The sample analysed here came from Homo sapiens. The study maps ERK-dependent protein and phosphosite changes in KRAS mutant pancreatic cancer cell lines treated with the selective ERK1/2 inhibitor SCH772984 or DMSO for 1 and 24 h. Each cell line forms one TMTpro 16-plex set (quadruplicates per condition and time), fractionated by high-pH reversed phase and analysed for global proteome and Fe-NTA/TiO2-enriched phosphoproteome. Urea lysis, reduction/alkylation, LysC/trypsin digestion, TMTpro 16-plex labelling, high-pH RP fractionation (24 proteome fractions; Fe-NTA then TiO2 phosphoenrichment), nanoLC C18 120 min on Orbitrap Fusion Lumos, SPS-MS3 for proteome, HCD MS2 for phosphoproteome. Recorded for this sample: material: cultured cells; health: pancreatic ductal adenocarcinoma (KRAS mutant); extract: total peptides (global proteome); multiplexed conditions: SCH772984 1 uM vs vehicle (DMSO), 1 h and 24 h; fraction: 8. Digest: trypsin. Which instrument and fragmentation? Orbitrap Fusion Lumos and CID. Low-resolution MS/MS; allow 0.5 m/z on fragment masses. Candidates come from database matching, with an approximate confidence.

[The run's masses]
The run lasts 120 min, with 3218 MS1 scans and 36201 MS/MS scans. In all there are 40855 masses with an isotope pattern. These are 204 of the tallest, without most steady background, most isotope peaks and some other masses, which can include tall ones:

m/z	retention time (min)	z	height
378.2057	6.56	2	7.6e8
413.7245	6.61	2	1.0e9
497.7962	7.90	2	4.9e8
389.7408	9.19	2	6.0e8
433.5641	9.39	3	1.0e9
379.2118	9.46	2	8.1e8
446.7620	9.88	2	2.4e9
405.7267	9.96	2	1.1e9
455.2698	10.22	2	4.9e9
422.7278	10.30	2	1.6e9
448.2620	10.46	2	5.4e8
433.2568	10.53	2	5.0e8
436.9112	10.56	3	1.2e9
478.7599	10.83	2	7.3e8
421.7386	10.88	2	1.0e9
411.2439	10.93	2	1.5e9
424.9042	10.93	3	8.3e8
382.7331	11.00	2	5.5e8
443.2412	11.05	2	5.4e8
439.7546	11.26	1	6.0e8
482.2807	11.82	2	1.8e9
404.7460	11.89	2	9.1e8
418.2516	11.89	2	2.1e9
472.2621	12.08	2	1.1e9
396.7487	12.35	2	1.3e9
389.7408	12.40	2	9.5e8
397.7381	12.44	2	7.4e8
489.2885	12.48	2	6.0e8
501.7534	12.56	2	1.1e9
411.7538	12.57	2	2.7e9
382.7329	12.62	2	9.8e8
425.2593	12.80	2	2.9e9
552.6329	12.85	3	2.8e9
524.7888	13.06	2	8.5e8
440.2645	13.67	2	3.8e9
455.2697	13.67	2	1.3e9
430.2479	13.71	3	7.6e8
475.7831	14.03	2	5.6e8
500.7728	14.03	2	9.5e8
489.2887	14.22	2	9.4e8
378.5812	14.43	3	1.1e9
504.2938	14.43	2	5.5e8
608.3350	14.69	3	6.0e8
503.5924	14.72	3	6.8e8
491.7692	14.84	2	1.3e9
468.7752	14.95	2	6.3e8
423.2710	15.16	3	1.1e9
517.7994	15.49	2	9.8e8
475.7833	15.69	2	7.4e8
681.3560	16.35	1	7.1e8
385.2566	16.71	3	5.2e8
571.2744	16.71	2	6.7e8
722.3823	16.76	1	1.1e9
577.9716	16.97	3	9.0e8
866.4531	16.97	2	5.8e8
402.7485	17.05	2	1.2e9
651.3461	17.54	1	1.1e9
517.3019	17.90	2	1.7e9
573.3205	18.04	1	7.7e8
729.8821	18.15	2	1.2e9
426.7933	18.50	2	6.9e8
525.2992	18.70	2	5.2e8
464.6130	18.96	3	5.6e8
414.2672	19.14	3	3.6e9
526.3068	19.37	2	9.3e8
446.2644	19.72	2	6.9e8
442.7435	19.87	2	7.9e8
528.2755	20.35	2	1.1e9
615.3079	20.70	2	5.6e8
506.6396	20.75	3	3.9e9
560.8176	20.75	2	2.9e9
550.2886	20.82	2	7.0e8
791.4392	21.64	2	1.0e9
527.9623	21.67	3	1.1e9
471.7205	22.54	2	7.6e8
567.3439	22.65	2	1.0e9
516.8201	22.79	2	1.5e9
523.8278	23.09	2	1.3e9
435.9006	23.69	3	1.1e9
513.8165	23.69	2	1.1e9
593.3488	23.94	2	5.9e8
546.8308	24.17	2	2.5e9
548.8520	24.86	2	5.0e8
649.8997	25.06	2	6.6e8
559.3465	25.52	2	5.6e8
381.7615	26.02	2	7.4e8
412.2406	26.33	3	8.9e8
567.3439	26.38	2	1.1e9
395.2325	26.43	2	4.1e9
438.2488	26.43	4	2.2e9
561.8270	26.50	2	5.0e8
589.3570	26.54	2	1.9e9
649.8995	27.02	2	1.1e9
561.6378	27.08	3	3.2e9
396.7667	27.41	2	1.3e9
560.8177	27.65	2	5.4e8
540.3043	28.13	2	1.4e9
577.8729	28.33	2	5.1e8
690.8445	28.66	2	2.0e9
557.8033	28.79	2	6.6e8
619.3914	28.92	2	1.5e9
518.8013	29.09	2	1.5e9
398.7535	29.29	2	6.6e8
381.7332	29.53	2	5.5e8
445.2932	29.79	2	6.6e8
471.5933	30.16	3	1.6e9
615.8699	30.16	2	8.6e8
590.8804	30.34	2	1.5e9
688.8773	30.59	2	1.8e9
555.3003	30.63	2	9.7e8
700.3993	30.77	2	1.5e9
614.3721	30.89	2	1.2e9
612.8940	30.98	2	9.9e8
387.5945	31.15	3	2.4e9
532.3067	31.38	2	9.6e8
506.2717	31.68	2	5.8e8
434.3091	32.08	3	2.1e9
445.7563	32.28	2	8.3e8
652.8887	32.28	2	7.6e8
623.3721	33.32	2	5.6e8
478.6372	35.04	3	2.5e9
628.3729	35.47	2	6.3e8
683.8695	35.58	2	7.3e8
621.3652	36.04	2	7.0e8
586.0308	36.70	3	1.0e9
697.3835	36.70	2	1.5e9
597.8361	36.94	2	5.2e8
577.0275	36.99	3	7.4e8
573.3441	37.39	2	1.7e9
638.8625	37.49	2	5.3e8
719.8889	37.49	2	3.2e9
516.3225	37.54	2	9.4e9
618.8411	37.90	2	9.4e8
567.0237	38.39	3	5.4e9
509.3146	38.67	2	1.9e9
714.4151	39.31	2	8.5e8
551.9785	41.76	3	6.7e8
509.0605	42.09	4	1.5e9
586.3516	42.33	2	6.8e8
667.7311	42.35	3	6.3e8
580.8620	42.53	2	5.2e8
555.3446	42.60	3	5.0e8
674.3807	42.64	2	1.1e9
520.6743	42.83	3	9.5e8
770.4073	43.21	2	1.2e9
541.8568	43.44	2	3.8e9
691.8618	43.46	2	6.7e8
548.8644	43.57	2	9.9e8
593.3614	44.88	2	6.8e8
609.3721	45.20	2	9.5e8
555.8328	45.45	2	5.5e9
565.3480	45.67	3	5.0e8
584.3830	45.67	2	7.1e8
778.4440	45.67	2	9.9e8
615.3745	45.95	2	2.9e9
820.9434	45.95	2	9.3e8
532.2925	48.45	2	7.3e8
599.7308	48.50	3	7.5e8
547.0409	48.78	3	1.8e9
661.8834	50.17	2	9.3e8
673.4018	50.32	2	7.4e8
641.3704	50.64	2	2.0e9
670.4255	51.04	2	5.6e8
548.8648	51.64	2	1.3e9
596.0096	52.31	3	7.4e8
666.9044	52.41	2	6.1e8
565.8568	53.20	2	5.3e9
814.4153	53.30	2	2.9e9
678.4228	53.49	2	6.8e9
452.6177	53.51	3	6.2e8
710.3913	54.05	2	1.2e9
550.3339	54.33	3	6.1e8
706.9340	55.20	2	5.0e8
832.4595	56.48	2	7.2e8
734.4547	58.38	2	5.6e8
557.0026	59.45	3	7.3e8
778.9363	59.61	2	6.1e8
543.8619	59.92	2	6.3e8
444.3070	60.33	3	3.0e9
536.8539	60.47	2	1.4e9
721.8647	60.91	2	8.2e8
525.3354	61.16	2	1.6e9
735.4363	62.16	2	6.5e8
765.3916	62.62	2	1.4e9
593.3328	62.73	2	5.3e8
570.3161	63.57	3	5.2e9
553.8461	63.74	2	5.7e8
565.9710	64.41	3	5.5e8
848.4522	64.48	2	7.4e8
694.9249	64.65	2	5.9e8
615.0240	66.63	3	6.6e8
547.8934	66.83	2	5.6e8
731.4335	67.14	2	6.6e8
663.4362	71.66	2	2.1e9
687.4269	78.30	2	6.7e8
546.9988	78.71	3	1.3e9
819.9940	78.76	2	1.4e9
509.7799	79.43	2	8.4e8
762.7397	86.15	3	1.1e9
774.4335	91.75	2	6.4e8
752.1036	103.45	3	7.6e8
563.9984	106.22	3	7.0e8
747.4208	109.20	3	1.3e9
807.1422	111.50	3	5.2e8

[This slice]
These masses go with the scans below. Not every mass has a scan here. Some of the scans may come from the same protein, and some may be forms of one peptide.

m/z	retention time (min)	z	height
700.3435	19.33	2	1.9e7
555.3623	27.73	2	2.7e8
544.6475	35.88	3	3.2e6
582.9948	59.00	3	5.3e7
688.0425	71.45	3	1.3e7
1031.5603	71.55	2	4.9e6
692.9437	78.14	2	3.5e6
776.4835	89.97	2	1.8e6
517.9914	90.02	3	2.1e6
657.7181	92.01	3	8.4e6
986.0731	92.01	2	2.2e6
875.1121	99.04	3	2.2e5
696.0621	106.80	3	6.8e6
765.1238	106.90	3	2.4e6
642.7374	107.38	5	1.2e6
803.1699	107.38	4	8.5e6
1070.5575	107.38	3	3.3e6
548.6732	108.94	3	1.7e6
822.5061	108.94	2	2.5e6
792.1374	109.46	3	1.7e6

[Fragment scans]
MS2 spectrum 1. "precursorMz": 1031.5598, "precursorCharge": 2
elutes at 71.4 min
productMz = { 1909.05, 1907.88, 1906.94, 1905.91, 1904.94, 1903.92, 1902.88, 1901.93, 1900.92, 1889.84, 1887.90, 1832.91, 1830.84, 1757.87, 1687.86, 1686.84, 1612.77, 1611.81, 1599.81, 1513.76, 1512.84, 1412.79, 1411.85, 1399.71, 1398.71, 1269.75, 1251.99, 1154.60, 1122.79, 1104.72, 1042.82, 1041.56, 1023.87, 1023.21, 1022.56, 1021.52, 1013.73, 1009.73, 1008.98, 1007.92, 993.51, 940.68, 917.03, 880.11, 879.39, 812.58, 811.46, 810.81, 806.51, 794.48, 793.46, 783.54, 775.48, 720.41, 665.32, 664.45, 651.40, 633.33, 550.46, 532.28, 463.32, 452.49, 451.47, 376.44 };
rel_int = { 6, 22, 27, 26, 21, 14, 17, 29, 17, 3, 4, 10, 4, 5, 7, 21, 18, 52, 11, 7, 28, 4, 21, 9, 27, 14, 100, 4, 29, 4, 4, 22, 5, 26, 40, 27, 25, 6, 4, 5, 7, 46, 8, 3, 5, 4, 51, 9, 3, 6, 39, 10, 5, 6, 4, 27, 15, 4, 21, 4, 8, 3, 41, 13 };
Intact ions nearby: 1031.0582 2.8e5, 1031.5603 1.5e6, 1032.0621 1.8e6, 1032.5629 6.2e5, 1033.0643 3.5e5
Sequence: (+304.21)-ASSTC(+57.02)PLTFENVK(+304.21)
Assignment confidence: 99%
Source protein: Short/branched chain specific acyl-CoA dehydrogenase, mitochondrial (ACADSB, P45954)
Peak labels: b1 at 376.44 | y1 at 451.47 | y1+i at 452.49 | b2 at 463.32 | b3-H2O at 532.28 | y2 or b3 at 550.46 | b4-H2O at 633.33 | b4 at 651.40 | y3 at 664.45 | y3+i at 665.32 | y4-H2O at 775.48 | a5 at 783.54 | y4 at 793.46 | y4+i at 794.48 | b5 at 811.46 | b5+i at 812.58 | y5 at 940.68 | a7 at 993.51 | b7 at 1021.52 | parent-H2O^2 at 1022.56 | y6 at 1041.56 | b8-H2O at 1104.72 | b8 at 1122.79 | y7 at 1154.60 | y8 at 1251.99 | b9 at 1269.75 | b10 at 1398.71 | b10+i at 1399.71 | y9 at 1411.85 | y9+i at 1412.79 | y10 or b11 at 1512.84 | y11 at 1599.81 | b12 at 1611.81 | b12+i at 1612.77 | y12 at 1686.84 | y12+i at 1687.86

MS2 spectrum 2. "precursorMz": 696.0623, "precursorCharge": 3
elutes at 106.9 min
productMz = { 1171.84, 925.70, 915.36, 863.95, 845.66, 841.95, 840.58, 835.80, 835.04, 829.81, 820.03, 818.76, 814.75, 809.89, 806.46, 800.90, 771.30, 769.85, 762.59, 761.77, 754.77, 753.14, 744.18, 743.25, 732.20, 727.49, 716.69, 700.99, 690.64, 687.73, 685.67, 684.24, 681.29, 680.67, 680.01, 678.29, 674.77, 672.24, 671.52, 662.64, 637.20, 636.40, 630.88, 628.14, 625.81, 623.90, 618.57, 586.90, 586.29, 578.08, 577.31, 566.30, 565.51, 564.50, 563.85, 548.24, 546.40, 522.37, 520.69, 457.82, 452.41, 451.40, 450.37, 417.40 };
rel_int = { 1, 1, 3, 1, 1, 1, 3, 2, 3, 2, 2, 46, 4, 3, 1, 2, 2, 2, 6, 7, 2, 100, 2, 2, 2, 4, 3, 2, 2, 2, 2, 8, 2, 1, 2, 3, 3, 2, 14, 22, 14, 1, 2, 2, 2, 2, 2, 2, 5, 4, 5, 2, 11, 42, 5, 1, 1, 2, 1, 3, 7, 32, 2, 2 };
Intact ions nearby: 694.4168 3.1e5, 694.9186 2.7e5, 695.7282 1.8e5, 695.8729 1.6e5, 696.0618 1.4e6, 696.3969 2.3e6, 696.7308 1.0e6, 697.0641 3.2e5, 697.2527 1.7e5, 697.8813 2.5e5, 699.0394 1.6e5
Sequence: (+304.21)-FETFQTITSYIK(+304.21)
Assignment confidence: 99%
Source protein: Small subunit processome component 20 homolog (UTP20, O75691)
Peak labels: y1 at 451.40 | y2 at 564.50 | b8^2 at 637.20 | b9-H2O^2 at 671.52 | y3 at 727.49 | b10-H2O^2 at 753.14 | y4 at 814.75 | b11^2 at 818.76

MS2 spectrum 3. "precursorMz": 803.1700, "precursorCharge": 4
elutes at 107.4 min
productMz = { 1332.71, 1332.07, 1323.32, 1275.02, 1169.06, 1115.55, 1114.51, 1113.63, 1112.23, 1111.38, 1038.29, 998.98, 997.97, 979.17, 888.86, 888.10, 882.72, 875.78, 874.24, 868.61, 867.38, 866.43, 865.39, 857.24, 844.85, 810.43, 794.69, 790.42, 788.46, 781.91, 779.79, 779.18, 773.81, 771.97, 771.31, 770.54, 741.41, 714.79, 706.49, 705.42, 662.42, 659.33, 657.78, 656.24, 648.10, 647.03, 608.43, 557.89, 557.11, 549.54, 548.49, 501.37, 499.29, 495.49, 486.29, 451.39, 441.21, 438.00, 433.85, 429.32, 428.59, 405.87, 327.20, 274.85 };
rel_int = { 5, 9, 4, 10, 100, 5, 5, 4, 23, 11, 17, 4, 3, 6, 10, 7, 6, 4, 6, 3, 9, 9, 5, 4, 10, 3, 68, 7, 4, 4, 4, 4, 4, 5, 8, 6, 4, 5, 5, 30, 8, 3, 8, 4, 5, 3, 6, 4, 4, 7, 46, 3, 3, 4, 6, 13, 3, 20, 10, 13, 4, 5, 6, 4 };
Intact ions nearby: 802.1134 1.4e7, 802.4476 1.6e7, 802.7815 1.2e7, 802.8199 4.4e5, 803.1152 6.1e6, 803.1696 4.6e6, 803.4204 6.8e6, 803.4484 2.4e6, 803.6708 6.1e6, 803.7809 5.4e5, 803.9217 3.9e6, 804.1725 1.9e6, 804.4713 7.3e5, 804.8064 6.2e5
Sequence: (+304.21)-QFFMEDIVLANHPDIFNPDNPK(+304.21)
Assignment confidence: 90%
Source protein: Double-strand break repair protein MRE11 (MRE11, P49959)
Peak labels: y5^2 at 438.00 | y1 at 451.39 | y2 at 548.49 | y2+i at 549.54 | y3 at 662.42 | b12-H2O^2 at 866.43 | b12^2 at 875.78 | b15^2 at 1038.29 | b17^2 at 1169.06 | b19^2 at 1275.02 | b20^2 at 1332.07

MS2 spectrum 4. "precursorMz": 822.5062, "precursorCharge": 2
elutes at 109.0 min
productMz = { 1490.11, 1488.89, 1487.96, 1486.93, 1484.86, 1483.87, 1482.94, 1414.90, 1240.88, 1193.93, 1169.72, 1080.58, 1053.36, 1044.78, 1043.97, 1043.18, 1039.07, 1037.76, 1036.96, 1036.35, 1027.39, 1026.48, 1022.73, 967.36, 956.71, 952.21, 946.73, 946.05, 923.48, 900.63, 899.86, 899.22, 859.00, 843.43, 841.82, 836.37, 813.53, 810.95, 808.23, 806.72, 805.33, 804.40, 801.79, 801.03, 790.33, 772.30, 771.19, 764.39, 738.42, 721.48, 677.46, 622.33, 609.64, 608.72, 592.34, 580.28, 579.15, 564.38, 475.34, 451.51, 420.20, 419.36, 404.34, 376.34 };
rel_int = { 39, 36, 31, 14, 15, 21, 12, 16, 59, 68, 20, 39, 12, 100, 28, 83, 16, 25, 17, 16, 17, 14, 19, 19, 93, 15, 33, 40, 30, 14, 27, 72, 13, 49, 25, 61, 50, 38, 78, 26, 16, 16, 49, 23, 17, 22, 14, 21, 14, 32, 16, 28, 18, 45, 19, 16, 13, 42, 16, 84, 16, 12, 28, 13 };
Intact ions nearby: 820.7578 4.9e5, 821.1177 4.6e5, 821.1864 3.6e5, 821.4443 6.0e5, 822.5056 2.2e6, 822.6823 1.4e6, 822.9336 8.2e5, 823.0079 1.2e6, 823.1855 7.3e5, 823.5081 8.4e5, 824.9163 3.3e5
Sequence: (+304.21)-VAFVDMLLK(+304.21)
Assignment confidence: 99%
Source protein: Condensin-2 complex subunit G2 (NCAPG2, Q86XI2)
Peak labels: a1 at 376.34 | b1 at 404.34 | y1 at 451.51 | b2 at 475.34 | y2 at 564.38 | b3 at 622.33 | y3 at 677.46 | b4 at 721.48 | y4 at 808.23 | parent-H2O^2 at 813.53 | b5 at 836.37 | y5 at 923.48 | b6 at 967.36 | y6 at 1022.73 | b7 at 1080.58 | y7 at 1169.72 | y8 at 1240.88

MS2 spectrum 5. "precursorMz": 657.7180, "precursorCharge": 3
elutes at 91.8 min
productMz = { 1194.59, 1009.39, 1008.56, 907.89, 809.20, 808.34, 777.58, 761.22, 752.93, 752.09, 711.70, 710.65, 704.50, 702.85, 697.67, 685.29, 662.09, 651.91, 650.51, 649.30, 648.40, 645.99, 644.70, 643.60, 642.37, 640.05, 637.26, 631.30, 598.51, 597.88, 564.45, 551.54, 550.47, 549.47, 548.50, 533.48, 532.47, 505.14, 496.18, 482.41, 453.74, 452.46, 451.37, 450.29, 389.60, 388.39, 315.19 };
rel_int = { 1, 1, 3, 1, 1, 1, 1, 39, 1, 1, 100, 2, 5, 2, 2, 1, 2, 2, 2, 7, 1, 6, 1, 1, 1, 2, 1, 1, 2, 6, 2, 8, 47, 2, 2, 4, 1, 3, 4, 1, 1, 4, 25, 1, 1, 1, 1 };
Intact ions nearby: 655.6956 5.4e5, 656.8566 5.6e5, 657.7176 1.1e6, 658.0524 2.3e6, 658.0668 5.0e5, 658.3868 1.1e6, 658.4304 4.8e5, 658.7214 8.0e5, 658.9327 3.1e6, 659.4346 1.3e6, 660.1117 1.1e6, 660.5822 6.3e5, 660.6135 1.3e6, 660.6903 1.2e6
Sequence: (+304.21)-FLDQSLGEQVVK(+304.21)
Assignment confidence: 99%
Source protein: Small subunit processome component 20 homolog (UTP20, O75691)
Peak labels: y1 at 451.37 | b6^2 at 505.14 | y2 at 550.47 | y2+i at 551.54 | b8^2 at 597.88 | y3 at 649.30 | b9^2 at 662.09 | b10^2 at 711.70 | b11^2 at 761.22 | b6 at 1008.56 | b6+i at 1009.39

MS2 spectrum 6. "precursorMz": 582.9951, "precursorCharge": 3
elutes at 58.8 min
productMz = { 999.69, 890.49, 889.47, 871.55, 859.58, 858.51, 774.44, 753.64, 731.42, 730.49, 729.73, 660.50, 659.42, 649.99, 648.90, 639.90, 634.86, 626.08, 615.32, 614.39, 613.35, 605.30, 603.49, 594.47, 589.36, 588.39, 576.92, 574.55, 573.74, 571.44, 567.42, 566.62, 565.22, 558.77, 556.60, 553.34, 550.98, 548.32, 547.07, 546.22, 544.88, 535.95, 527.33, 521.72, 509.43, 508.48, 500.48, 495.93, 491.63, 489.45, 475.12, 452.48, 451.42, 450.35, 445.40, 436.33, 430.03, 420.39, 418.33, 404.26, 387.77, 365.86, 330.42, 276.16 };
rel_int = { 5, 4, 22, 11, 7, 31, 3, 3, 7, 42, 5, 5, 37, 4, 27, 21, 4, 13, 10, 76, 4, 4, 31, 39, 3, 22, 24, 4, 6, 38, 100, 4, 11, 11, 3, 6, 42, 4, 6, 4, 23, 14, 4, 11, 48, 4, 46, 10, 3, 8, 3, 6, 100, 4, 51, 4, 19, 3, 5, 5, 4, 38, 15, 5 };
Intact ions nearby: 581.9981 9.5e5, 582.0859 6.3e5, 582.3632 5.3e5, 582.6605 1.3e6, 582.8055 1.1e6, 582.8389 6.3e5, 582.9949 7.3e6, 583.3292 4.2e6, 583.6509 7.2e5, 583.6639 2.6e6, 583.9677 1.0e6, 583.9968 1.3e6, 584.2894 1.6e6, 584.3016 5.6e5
Sequence: unknown

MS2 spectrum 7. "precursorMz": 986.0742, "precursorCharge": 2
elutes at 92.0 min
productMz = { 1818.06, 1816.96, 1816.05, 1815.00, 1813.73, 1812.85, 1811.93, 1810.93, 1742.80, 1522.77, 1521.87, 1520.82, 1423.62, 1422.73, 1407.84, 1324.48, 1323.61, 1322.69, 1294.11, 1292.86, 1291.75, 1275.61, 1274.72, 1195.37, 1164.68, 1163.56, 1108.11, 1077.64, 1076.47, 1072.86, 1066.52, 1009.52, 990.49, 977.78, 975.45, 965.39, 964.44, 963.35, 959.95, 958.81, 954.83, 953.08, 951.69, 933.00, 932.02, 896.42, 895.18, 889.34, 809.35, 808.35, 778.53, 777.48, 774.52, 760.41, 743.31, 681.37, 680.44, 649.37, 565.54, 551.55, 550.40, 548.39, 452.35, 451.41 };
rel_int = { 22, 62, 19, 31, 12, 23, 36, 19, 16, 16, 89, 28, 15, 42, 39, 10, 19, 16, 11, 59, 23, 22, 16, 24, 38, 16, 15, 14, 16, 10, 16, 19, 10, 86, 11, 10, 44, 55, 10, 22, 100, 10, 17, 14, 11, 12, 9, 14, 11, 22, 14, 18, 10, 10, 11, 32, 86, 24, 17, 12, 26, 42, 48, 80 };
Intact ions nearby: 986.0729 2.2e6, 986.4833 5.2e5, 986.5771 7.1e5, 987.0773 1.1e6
Same neutral mass as scan 5, at another charge and at about the same time. The peaks in common include that scan's y1, y2 and y3.
Sequence: (+304.21)-FLDQSLGEQVVK(+304.21)
Assignment confidence: 99%
Source protein: Small subunit processome component 20 homolog (UTP20, O75691)
Peak labels: y1 at 451.41 | y2 at 550.40 | y2+i at 551.55 | b2 at 565.54 | y3 at 649.37 | b3 at 680.44 | b3+i at 681.37 | y11^2 or y4-NH3 at 760.41 | y4 at 777.48 | b4 at 808.35 | b4+i at 809.35 | y6 at 963.35 | b6-H2O at 990.49 | y7 at 1076.47 | y8 at 1163.56 | y9-NH3 at 1274.72 | y9 at 1291.75 | b9 at 1322.69 | b11 at 1520.82

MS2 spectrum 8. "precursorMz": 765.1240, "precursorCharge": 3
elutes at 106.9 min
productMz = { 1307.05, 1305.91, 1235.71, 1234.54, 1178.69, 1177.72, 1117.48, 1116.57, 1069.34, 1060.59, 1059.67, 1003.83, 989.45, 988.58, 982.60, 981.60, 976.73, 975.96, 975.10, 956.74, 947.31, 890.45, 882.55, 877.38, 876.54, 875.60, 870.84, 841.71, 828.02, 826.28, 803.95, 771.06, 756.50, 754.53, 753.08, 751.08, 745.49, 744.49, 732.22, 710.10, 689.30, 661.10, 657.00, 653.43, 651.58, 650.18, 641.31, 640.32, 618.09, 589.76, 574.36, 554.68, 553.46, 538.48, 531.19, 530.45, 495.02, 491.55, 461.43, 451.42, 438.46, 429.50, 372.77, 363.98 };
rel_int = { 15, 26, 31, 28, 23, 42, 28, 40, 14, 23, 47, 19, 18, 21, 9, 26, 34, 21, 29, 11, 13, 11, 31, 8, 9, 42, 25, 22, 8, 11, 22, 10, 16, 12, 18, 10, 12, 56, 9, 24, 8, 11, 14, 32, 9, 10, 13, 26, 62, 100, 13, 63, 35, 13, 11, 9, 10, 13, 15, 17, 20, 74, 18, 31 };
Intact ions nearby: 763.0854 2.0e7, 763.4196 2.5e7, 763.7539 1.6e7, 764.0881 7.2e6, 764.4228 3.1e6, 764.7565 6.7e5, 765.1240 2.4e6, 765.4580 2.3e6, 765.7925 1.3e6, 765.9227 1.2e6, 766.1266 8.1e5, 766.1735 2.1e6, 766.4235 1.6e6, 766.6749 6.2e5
Sequence: (+304.21)-GVLSTLIAGPVVEISHQLR
Assignment confidence: 99%
Source protein: Condensin-2 complex subunit G2 (NCAPG2, Q86XI2)
Peak labels: b2 at 461.43 | y8^2 at 491.55 | y4 at 553.46 | b3 at 574.36 | y10^2 at 589.76 | y11^2 at 618.09 | y5 at 640.32 | y5+i at 641.31 | y12^2 at 653.43 | b11^2 at 657.00 | y13^2 at 710.10 | b5-H2O at 744.49 | b5-H2O+i at 745.49 | b13^2 at 771.06 | b6 at 875.60 | b6+i at 876.54 | y7 at 882.55 | y8 at 981.60 | y8+i at 982.60 | b7 at 988.58 | b17^2 at 1003.83 | b8 at 1059.67 | b8+i at 1060.59 | b9 at 1116.57 | b9+i at 1117.48 | y10 at 1177.72 | y10+i at 1178.69 | y11 at 1234.54 | y12 at 1305.91 | y12+i at 1307.05

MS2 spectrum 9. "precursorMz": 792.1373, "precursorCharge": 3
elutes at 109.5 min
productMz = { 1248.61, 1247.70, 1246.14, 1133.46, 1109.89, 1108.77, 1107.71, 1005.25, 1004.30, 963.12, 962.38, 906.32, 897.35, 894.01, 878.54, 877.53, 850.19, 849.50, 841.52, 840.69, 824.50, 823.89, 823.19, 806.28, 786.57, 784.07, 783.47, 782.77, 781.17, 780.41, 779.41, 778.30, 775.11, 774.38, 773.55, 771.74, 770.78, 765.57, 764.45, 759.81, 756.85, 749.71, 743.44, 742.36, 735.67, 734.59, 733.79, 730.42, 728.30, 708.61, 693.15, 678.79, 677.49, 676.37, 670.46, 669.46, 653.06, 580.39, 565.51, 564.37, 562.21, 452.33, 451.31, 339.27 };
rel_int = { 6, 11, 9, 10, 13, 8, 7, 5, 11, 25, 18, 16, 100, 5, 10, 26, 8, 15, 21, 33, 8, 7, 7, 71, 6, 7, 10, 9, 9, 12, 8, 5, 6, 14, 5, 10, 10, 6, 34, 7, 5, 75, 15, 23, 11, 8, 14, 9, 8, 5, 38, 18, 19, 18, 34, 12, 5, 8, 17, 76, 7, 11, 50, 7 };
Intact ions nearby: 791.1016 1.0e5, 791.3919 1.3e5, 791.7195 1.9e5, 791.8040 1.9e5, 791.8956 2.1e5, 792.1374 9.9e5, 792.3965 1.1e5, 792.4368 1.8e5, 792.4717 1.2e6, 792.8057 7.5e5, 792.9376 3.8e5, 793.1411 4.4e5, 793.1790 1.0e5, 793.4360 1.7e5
Sequence: (+304.21)-NEQFPVLDHLLSIIK(+304.21)
Assignment confidence: 99%
Source protein: Small subunit processome component 20 homolog (UTP20, O75691)
Peak labels: y3^2 at 339.27 | y1 at 451.31 | y1+i at 452.33 | y2 at 564.37 | y2+i at 565.51 | y9-H2O^2 at 669.46 | b3 at 676.37 | y3 at 677.49 | y9^2 at 678.79 | b9^2 at 693.15 | b10^2 at 749.71 | y4 at 764.45 | y4+i at 765.57 | b11^2 or b4-NH3 at 806.28 | b12^2 at 849.50 | y12^2 at 850.19 | y5 at 877.53 | y5+i at 878.54 | b13^2 at 906.32 | b14^2 at 962.38 | b8 at 1247.70 | b8+i at 1248.61

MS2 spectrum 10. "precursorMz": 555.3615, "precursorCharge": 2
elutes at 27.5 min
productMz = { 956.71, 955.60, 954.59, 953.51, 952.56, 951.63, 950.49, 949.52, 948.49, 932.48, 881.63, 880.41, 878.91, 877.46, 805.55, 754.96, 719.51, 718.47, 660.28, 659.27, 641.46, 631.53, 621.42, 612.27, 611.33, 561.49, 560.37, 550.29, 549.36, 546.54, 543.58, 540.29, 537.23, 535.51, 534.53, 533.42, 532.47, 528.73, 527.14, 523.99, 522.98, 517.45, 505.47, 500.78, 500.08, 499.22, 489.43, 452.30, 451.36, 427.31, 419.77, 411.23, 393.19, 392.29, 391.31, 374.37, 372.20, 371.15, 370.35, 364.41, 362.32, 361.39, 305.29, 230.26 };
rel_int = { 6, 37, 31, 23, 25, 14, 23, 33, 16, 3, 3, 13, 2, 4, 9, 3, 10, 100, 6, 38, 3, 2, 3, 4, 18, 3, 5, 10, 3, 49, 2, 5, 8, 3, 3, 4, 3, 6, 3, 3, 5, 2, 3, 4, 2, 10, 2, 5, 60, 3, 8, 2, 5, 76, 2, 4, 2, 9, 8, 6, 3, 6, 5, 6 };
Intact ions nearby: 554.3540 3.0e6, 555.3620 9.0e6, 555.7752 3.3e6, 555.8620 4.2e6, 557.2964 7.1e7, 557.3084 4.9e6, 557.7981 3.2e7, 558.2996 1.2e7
Sequence: no confident match

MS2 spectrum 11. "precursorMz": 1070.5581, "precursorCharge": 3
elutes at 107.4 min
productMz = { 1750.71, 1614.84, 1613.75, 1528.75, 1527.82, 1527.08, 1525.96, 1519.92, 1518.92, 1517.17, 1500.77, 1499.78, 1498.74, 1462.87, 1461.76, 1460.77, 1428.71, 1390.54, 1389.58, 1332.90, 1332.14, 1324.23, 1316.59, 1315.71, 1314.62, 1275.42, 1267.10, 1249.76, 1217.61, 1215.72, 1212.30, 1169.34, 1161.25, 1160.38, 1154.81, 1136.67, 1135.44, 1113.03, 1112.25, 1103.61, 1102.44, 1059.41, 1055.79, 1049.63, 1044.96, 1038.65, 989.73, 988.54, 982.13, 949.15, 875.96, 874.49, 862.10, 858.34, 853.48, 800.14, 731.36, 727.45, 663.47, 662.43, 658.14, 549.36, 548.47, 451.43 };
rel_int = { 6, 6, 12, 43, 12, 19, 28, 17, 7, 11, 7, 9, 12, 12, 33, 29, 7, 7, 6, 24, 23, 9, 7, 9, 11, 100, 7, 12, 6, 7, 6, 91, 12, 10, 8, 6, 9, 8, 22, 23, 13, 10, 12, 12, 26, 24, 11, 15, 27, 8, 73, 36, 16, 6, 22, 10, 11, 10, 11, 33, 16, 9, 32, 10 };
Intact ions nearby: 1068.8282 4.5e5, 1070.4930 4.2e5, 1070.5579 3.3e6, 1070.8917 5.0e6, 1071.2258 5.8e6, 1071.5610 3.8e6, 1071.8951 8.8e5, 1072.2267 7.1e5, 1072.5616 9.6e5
The same neutral mass as scan 3, in a different charge state and at about the same time. Recurring here: scan 3's b20^2, y1, y2 and y3.
Sequence: (+304.21)-QFFMEDIVLANHPDIFNPDNPK(+304.21)
Assignment confidence: 99%
Source protein: Double-strand break repair protein MRE11 (MRE11, P49959)
Peak labels: y1 at 451.43 | y2 at 548.47 | y2+i at 549.36 | y3 at 662.43 | y3+i at 663.47 | b3 at 727.45 | b4 at 858.34 | y5 at 874.49 | y6 at 988.54 | y6+i at 989.73 | b6 at 1102.44 | y17^2 at 1112.25 | b7 at 1215.72 | b18^2 at 1217.61 | b8 at 1314.62 | b20^2 at 1332.14 | y21^2 at 1389.58 | y10 at 1460.77 | b10 at 1498.74 | b10+i at 1499.78

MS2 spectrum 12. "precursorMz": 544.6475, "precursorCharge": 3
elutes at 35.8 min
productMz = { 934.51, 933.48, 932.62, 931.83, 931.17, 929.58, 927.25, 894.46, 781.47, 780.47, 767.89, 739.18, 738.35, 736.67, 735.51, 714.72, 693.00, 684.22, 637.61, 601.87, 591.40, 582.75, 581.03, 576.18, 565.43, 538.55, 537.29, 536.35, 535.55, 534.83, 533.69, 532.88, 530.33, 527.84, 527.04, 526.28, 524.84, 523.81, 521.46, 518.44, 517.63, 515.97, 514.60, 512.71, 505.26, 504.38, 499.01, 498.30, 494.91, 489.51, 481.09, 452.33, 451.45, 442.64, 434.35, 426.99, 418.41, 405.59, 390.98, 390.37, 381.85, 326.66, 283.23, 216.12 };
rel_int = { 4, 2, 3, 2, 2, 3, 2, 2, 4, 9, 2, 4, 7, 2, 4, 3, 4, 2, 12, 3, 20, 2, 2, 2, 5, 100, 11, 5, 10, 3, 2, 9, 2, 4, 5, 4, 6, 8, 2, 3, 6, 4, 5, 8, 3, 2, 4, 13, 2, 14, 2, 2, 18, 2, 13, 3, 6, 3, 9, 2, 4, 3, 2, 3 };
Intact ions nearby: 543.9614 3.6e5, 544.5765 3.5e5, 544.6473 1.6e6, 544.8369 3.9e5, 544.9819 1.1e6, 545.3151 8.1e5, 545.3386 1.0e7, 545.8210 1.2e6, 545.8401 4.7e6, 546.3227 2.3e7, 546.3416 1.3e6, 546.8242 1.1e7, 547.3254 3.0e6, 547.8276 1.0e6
Sequence: (+304.21)-IM(+15.99)SQSQVSK(+304.21)
Assignment confidence: 99%
Source protein: Double-strand break repair protein MRE11 (MRE11, P49959)
Peak labels: b4^2 at 390.98 | b1 at 418.41 | y5^2 at 426.99 | b5^2 at 434.35 | y1 at 451.45 | y1+i at 452.33 | b6-H2O^2 at 489.51 | b6^2 at 498.30 | y2 at 538.55 | b2 at 565.43 | b8^2 at 591.40 | y3 at 637.61 | b4 at 780.47 | b4+i at 781.47

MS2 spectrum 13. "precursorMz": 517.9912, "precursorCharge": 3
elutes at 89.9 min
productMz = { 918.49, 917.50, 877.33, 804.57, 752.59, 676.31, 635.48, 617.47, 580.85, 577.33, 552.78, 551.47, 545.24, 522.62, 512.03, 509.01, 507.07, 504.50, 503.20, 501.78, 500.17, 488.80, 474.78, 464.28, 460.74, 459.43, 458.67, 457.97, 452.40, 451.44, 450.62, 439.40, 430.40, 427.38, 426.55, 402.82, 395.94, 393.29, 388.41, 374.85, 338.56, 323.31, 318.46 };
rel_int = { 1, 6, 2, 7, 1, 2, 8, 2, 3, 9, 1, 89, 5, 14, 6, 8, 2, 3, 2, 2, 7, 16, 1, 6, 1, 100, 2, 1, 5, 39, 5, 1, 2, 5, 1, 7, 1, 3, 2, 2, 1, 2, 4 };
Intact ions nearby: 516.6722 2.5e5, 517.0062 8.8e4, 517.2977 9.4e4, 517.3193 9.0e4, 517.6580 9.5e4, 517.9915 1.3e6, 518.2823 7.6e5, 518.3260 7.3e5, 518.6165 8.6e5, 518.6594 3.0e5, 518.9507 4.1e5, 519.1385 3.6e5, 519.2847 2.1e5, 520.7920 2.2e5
Sequence: (+304.21)-DEALAILAK(+304.21)
Assignment confidence: 98%
Source protein: Small subunit processome component 20 homolog (UTP20, O75691)
Peak labels: y3^2 at 318.46 | y4^2 at 374.85 | b5^2 at 402.82 | y1 at 451.44 | y1+i at 452.40 | b6^2 at 459.43 | y2-H2O at 504.50 | y2 at 522.62 | b8^2 at 551.47 | y3 at 635.48 | b5 at 804.57 | b6 at 917.50 | b6+i at 918.49

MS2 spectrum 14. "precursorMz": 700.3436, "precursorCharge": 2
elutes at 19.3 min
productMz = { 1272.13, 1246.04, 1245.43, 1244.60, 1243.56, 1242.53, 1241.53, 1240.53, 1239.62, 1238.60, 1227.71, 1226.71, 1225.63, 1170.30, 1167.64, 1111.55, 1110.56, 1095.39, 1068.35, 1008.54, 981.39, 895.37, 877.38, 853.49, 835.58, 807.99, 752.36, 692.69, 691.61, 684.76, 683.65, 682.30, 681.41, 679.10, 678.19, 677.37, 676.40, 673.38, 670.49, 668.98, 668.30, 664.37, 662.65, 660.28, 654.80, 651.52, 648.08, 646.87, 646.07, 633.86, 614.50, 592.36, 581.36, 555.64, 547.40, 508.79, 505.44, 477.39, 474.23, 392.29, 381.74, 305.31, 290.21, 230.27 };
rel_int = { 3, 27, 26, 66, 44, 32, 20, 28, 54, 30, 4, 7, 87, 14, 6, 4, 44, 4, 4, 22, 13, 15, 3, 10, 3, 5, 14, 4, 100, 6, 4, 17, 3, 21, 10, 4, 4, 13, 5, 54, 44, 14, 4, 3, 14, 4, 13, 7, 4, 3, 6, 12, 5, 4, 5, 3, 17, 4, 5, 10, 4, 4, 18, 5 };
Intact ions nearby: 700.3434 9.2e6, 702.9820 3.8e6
Sequence: (+304.21)-SLSC(+57.02)TQEDR
Assignment confidence: 99%
Source protein: Sodium/hydrogen exchanger 7 (SLC9A7, Q96T83)
Peak labels: y2 at 290.21 | b1 at 392.29 | a2 at 477.39 | b2 at 505.44 | y4 at 547.40 | b3 at 592.36 | parent-H2O^2 at 691.61 | b4 at 752.36 | b5-H2O at 835.58 | b5 at 853.49 | y7-H2O at 877.38 | y7 at 895.37 | y8 at 1008.54 | b7 at 1110.56 | b7+i at 1111.55 | b8 at 1225.63 | b8+i at 1226.71

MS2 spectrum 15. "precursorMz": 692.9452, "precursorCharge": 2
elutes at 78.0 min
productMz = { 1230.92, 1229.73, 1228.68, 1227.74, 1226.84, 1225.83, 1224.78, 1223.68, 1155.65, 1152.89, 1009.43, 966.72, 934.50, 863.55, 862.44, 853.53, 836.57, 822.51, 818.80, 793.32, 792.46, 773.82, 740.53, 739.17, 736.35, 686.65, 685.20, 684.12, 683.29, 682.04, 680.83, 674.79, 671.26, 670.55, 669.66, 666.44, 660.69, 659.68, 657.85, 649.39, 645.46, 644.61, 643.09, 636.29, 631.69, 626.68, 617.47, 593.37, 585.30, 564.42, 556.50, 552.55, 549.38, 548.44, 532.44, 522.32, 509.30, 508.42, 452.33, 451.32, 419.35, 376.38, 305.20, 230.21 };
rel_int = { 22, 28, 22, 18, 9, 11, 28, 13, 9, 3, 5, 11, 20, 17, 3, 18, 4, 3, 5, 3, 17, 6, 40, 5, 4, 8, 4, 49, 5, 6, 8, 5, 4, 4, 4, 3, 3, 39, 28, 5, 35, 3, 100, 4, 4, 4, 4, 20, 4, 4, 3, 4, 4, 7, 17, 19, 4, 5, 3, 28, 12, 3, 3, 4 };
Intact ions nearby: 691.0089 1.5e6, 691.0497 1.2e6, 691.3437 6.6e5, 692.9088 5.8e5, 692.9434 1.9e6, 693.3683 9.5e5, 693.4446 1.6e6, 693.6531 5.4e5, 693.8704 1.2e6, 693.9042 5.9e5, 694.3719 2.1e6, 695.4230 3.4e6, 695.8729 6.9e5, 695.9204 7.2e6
Sequence: (+304.21)-NLLFAAK(+304.21)
Assignment confidence: 99%
Source protein: Small subunit processome component 20 homolog (UTP20, O75691)
Peak labels: b1 at 419.35 | y1 at 451.32 | y1+i at 452.33 | y2 at 522.32 | b2 at 532.44 | y3 at 593.37 | a3 at 617.47 | b3 at 645.46 | parent-H2O^2 at 684.12 | y4 at 740.53 | b4 at 792.46 | b4+i at 793.32 | y5-NH3 at 836.57 | y5 at 853.53 | b5 at 863.55 | b6 at 934.50 | y6 at 966.72

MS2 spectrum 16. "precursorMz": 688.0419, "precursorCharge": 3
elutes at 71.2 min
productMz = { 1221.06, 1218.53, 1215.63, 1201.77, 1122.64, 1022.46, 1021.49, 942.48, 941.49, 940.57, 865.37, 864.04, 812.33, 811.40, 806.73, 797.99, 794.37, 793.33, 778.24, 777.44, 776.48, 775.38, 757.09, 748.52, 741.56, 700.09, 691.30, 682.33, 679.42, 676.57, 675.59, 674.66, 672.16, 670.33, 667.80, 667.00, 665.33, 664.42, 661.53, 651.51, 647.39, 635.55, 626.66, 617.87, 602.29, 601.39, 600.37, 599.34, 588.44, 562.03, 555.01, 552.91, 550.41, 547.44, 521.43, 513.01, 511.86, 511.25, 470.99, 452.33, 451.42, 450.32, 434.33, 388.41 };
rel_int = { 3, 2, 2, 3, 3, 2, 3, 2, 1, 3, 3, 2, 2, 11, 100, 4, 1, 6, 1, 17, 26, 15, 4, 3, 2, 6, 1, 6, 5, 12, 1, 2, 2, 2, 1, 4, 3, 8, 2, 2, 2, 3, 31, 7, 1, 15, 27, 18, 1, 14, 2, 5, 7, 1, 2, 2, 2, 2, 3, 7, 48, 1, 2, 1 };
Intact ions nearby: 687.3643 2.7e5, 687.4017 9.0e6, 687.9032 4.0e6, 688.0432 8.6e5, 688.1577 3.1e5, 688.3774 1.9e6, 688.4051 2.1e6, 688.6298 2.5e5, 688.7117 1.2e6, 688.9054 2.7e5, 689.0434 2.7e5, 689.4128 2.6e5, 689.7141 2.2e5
The same neutral mass as scan 1, in a different charge state and at about the same time. Recurring here: that scan's b4, b5, b7, b8, y1, y3 and y5.
Sequence: (+304.21)-ASSTC(+57.02)PLTFENVK(+304.21)
Assignment confidence: 99%
Source protein: Short/branched chain specific acyl-CoA dehydrogenase, mitochondrial (ACADSB, P45954)
Peak labels: y1 at 451.42 | y1+i at 452.33 | y5^2 at 470.99 | y6^2 at 521.43 | b8-H2O^2 at 552.91 | b8^2 at 562.03 | y8^2 at 626.66 | b9^2 at 635.55 | b4 at 651.51 | y3 at 664.42 | y3+i at 665.33 | b10^2 at 700.09 | y4-H2O at 775.38 | y4-NH3 at 776.48 | y4-NH3+i at 777.44 | b12^2 at 806.73 | b5 at 811.40 | b5+i at 812.33 | y5 at 940.57 | y5+i at 941.49 | b7 at 1021.49 | b7+i at 1022.46 | b8 at 1122.64

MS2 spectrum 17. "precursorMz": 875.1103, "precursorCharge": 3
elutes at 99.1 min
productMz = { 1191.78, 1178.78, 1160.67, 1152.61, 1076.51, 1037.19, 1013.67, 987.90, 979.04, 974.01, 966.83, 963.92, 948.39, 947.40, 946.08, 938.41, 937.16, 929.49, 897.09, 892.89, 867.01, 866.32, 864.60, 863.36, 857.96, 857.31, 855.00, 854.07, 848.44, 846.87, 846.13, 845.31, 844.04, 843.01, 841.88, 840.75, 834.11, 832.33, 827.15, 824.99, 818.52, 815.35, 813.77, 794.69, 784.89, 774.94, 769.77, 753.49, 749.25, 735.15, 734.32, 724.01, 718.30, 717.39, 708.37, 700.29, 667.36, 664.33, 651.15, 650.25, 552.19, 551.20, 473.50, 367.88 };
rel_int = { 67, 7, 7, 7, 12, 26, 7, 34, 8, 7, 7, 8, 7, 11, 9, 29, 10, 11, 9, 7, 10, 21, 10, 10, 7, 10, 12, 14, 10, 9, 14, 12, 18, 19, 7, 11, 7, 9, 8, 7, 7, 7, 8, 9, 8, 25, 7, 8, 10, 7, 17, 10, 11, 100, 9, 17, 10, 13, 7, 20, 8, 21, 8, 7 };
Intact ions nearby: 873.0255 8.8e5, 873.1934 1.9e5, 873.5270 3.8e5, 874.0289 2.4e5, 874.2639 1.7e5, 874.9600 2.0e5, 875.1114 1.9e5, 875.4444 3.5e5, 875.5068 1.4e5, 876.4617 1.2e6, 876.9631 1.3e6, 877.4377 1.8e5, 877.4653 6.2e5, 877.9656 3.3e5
Sequence: (+304.21)-VESDVITLDGLNENAVVC(+57.02)SER
Assignment confidence: 90%
Source protein: Centrosome-associated protein ALMS1 (ALMS1, Q8TCU4)
Peak labels: y4 at 551.20 | y4+i at 552.19 | y5 at 650.25 | y5+i at 651.15 | b10^2 at 667.36 | b4-H2O at 717.39 | b4-H2O+i at 718.30 | b11^2 at 724.01 | y6 at 749.25 | b13^2 at 845.31 | b15^2 at 938.41 | b6 at 947.40 | b6+i at 948.39 | b16^2 at 987.90 | b17^2 or y19-H2O^2 at 1037.19 | b19^2 at 1160.67

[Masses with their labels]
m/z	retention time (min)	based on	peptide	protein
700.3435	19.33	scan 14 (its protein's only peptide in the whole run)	(+304.21)-SLSC(+57.02)TQEDR	SLC9A7 (rests on one peptide)
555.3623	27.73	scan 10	not assigned	-
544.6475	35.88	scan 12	(+304.21)-IM(+15.99)SQSQVSK(+304.21)	MRE11
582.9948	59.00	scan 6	not assigned	-
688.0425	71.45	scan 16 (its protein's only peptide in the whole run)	(+304.21)-ASSTC(+57.02)PLTFENVK(+304.21)	ACADSB (rests on one peptide)
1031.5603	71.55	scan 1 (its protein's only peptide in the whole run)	(+304.21)-ASSTC(+57.02)PLTFENVK(+304.21)	ACADSB (rests on one peptide)
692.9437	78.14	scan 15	(+304.21)-NLLFAAK(+304.21)	UTP20
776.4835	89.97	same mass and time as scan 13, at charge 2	(+304.21)-DEALAILAK(+304.21)	UTP20
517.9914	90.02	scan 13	(+304.21)-DEALAILAK(+304.21)	UTP20
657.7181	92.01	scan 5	(+304.21)-FLDQSLGEQVVK(+304.21)	UTP20
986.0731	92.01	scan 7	(+304.21)-FLDQSLGEQVVK(+304.21)	UTP20
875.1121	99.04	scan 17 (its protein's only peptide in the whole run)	(+304.21)-VESDVITLDGLNENAVVC(+57.02)SER	ALMS1 (rests on one peptide)
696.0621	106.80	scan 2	(+304.21)-FETFQTITSYIK(+304.21)	UTP20
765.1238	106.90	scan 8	(+304.21)-GVLSTLIAGPVVEISHQLR	NCAPG2
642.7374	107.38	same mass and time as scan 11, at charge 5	(+304.21)-QFFMEDIVLANHPDIFNPDNPK(+304.21)	MRE11
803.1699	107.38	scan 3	(+304.21)-QFFMEDIVLANHPDIFNPDNPK(+304.21)	MRE11
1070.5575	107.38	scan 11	(+304.21)-QFFMEDIVLANHPDIFNPDNPK(+304.21)	MRE11
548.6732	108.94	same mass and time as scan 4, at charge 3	(+304.21)-VAFVDMLLK(+304.21)	NCAPG2
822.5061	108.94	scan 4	(+304.21)-VAFVDMLLK(+304.21)	NCAPG2
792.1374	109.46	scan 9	(+304.21)-NEQFPVLDHLLSIIK(+304.21)	UTP20

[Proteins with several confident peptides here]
- Scans 2, 5, 7, 9, 13 and 15: 5 peptides of Small subunit processome component 20 homolog (UTP20, O75691). These scans cover residues 440-448, 491-505, 1450-1461 and 2544-2562 of its 2785 residues.
- Scans 3, 11 and 12: 2 peptides of Double-strand break repair protein MRE11 (MRE11, P49959). These scans cover residues 306-327 and 674-682 of its 708 residues.
- Scans 4 and 8: 2 peptides of Condensin-2 complex subunit G2 (NCAPG2, Q86XI2). These scans cover residues 477-485 and 1006-1024 of its 1143 residues.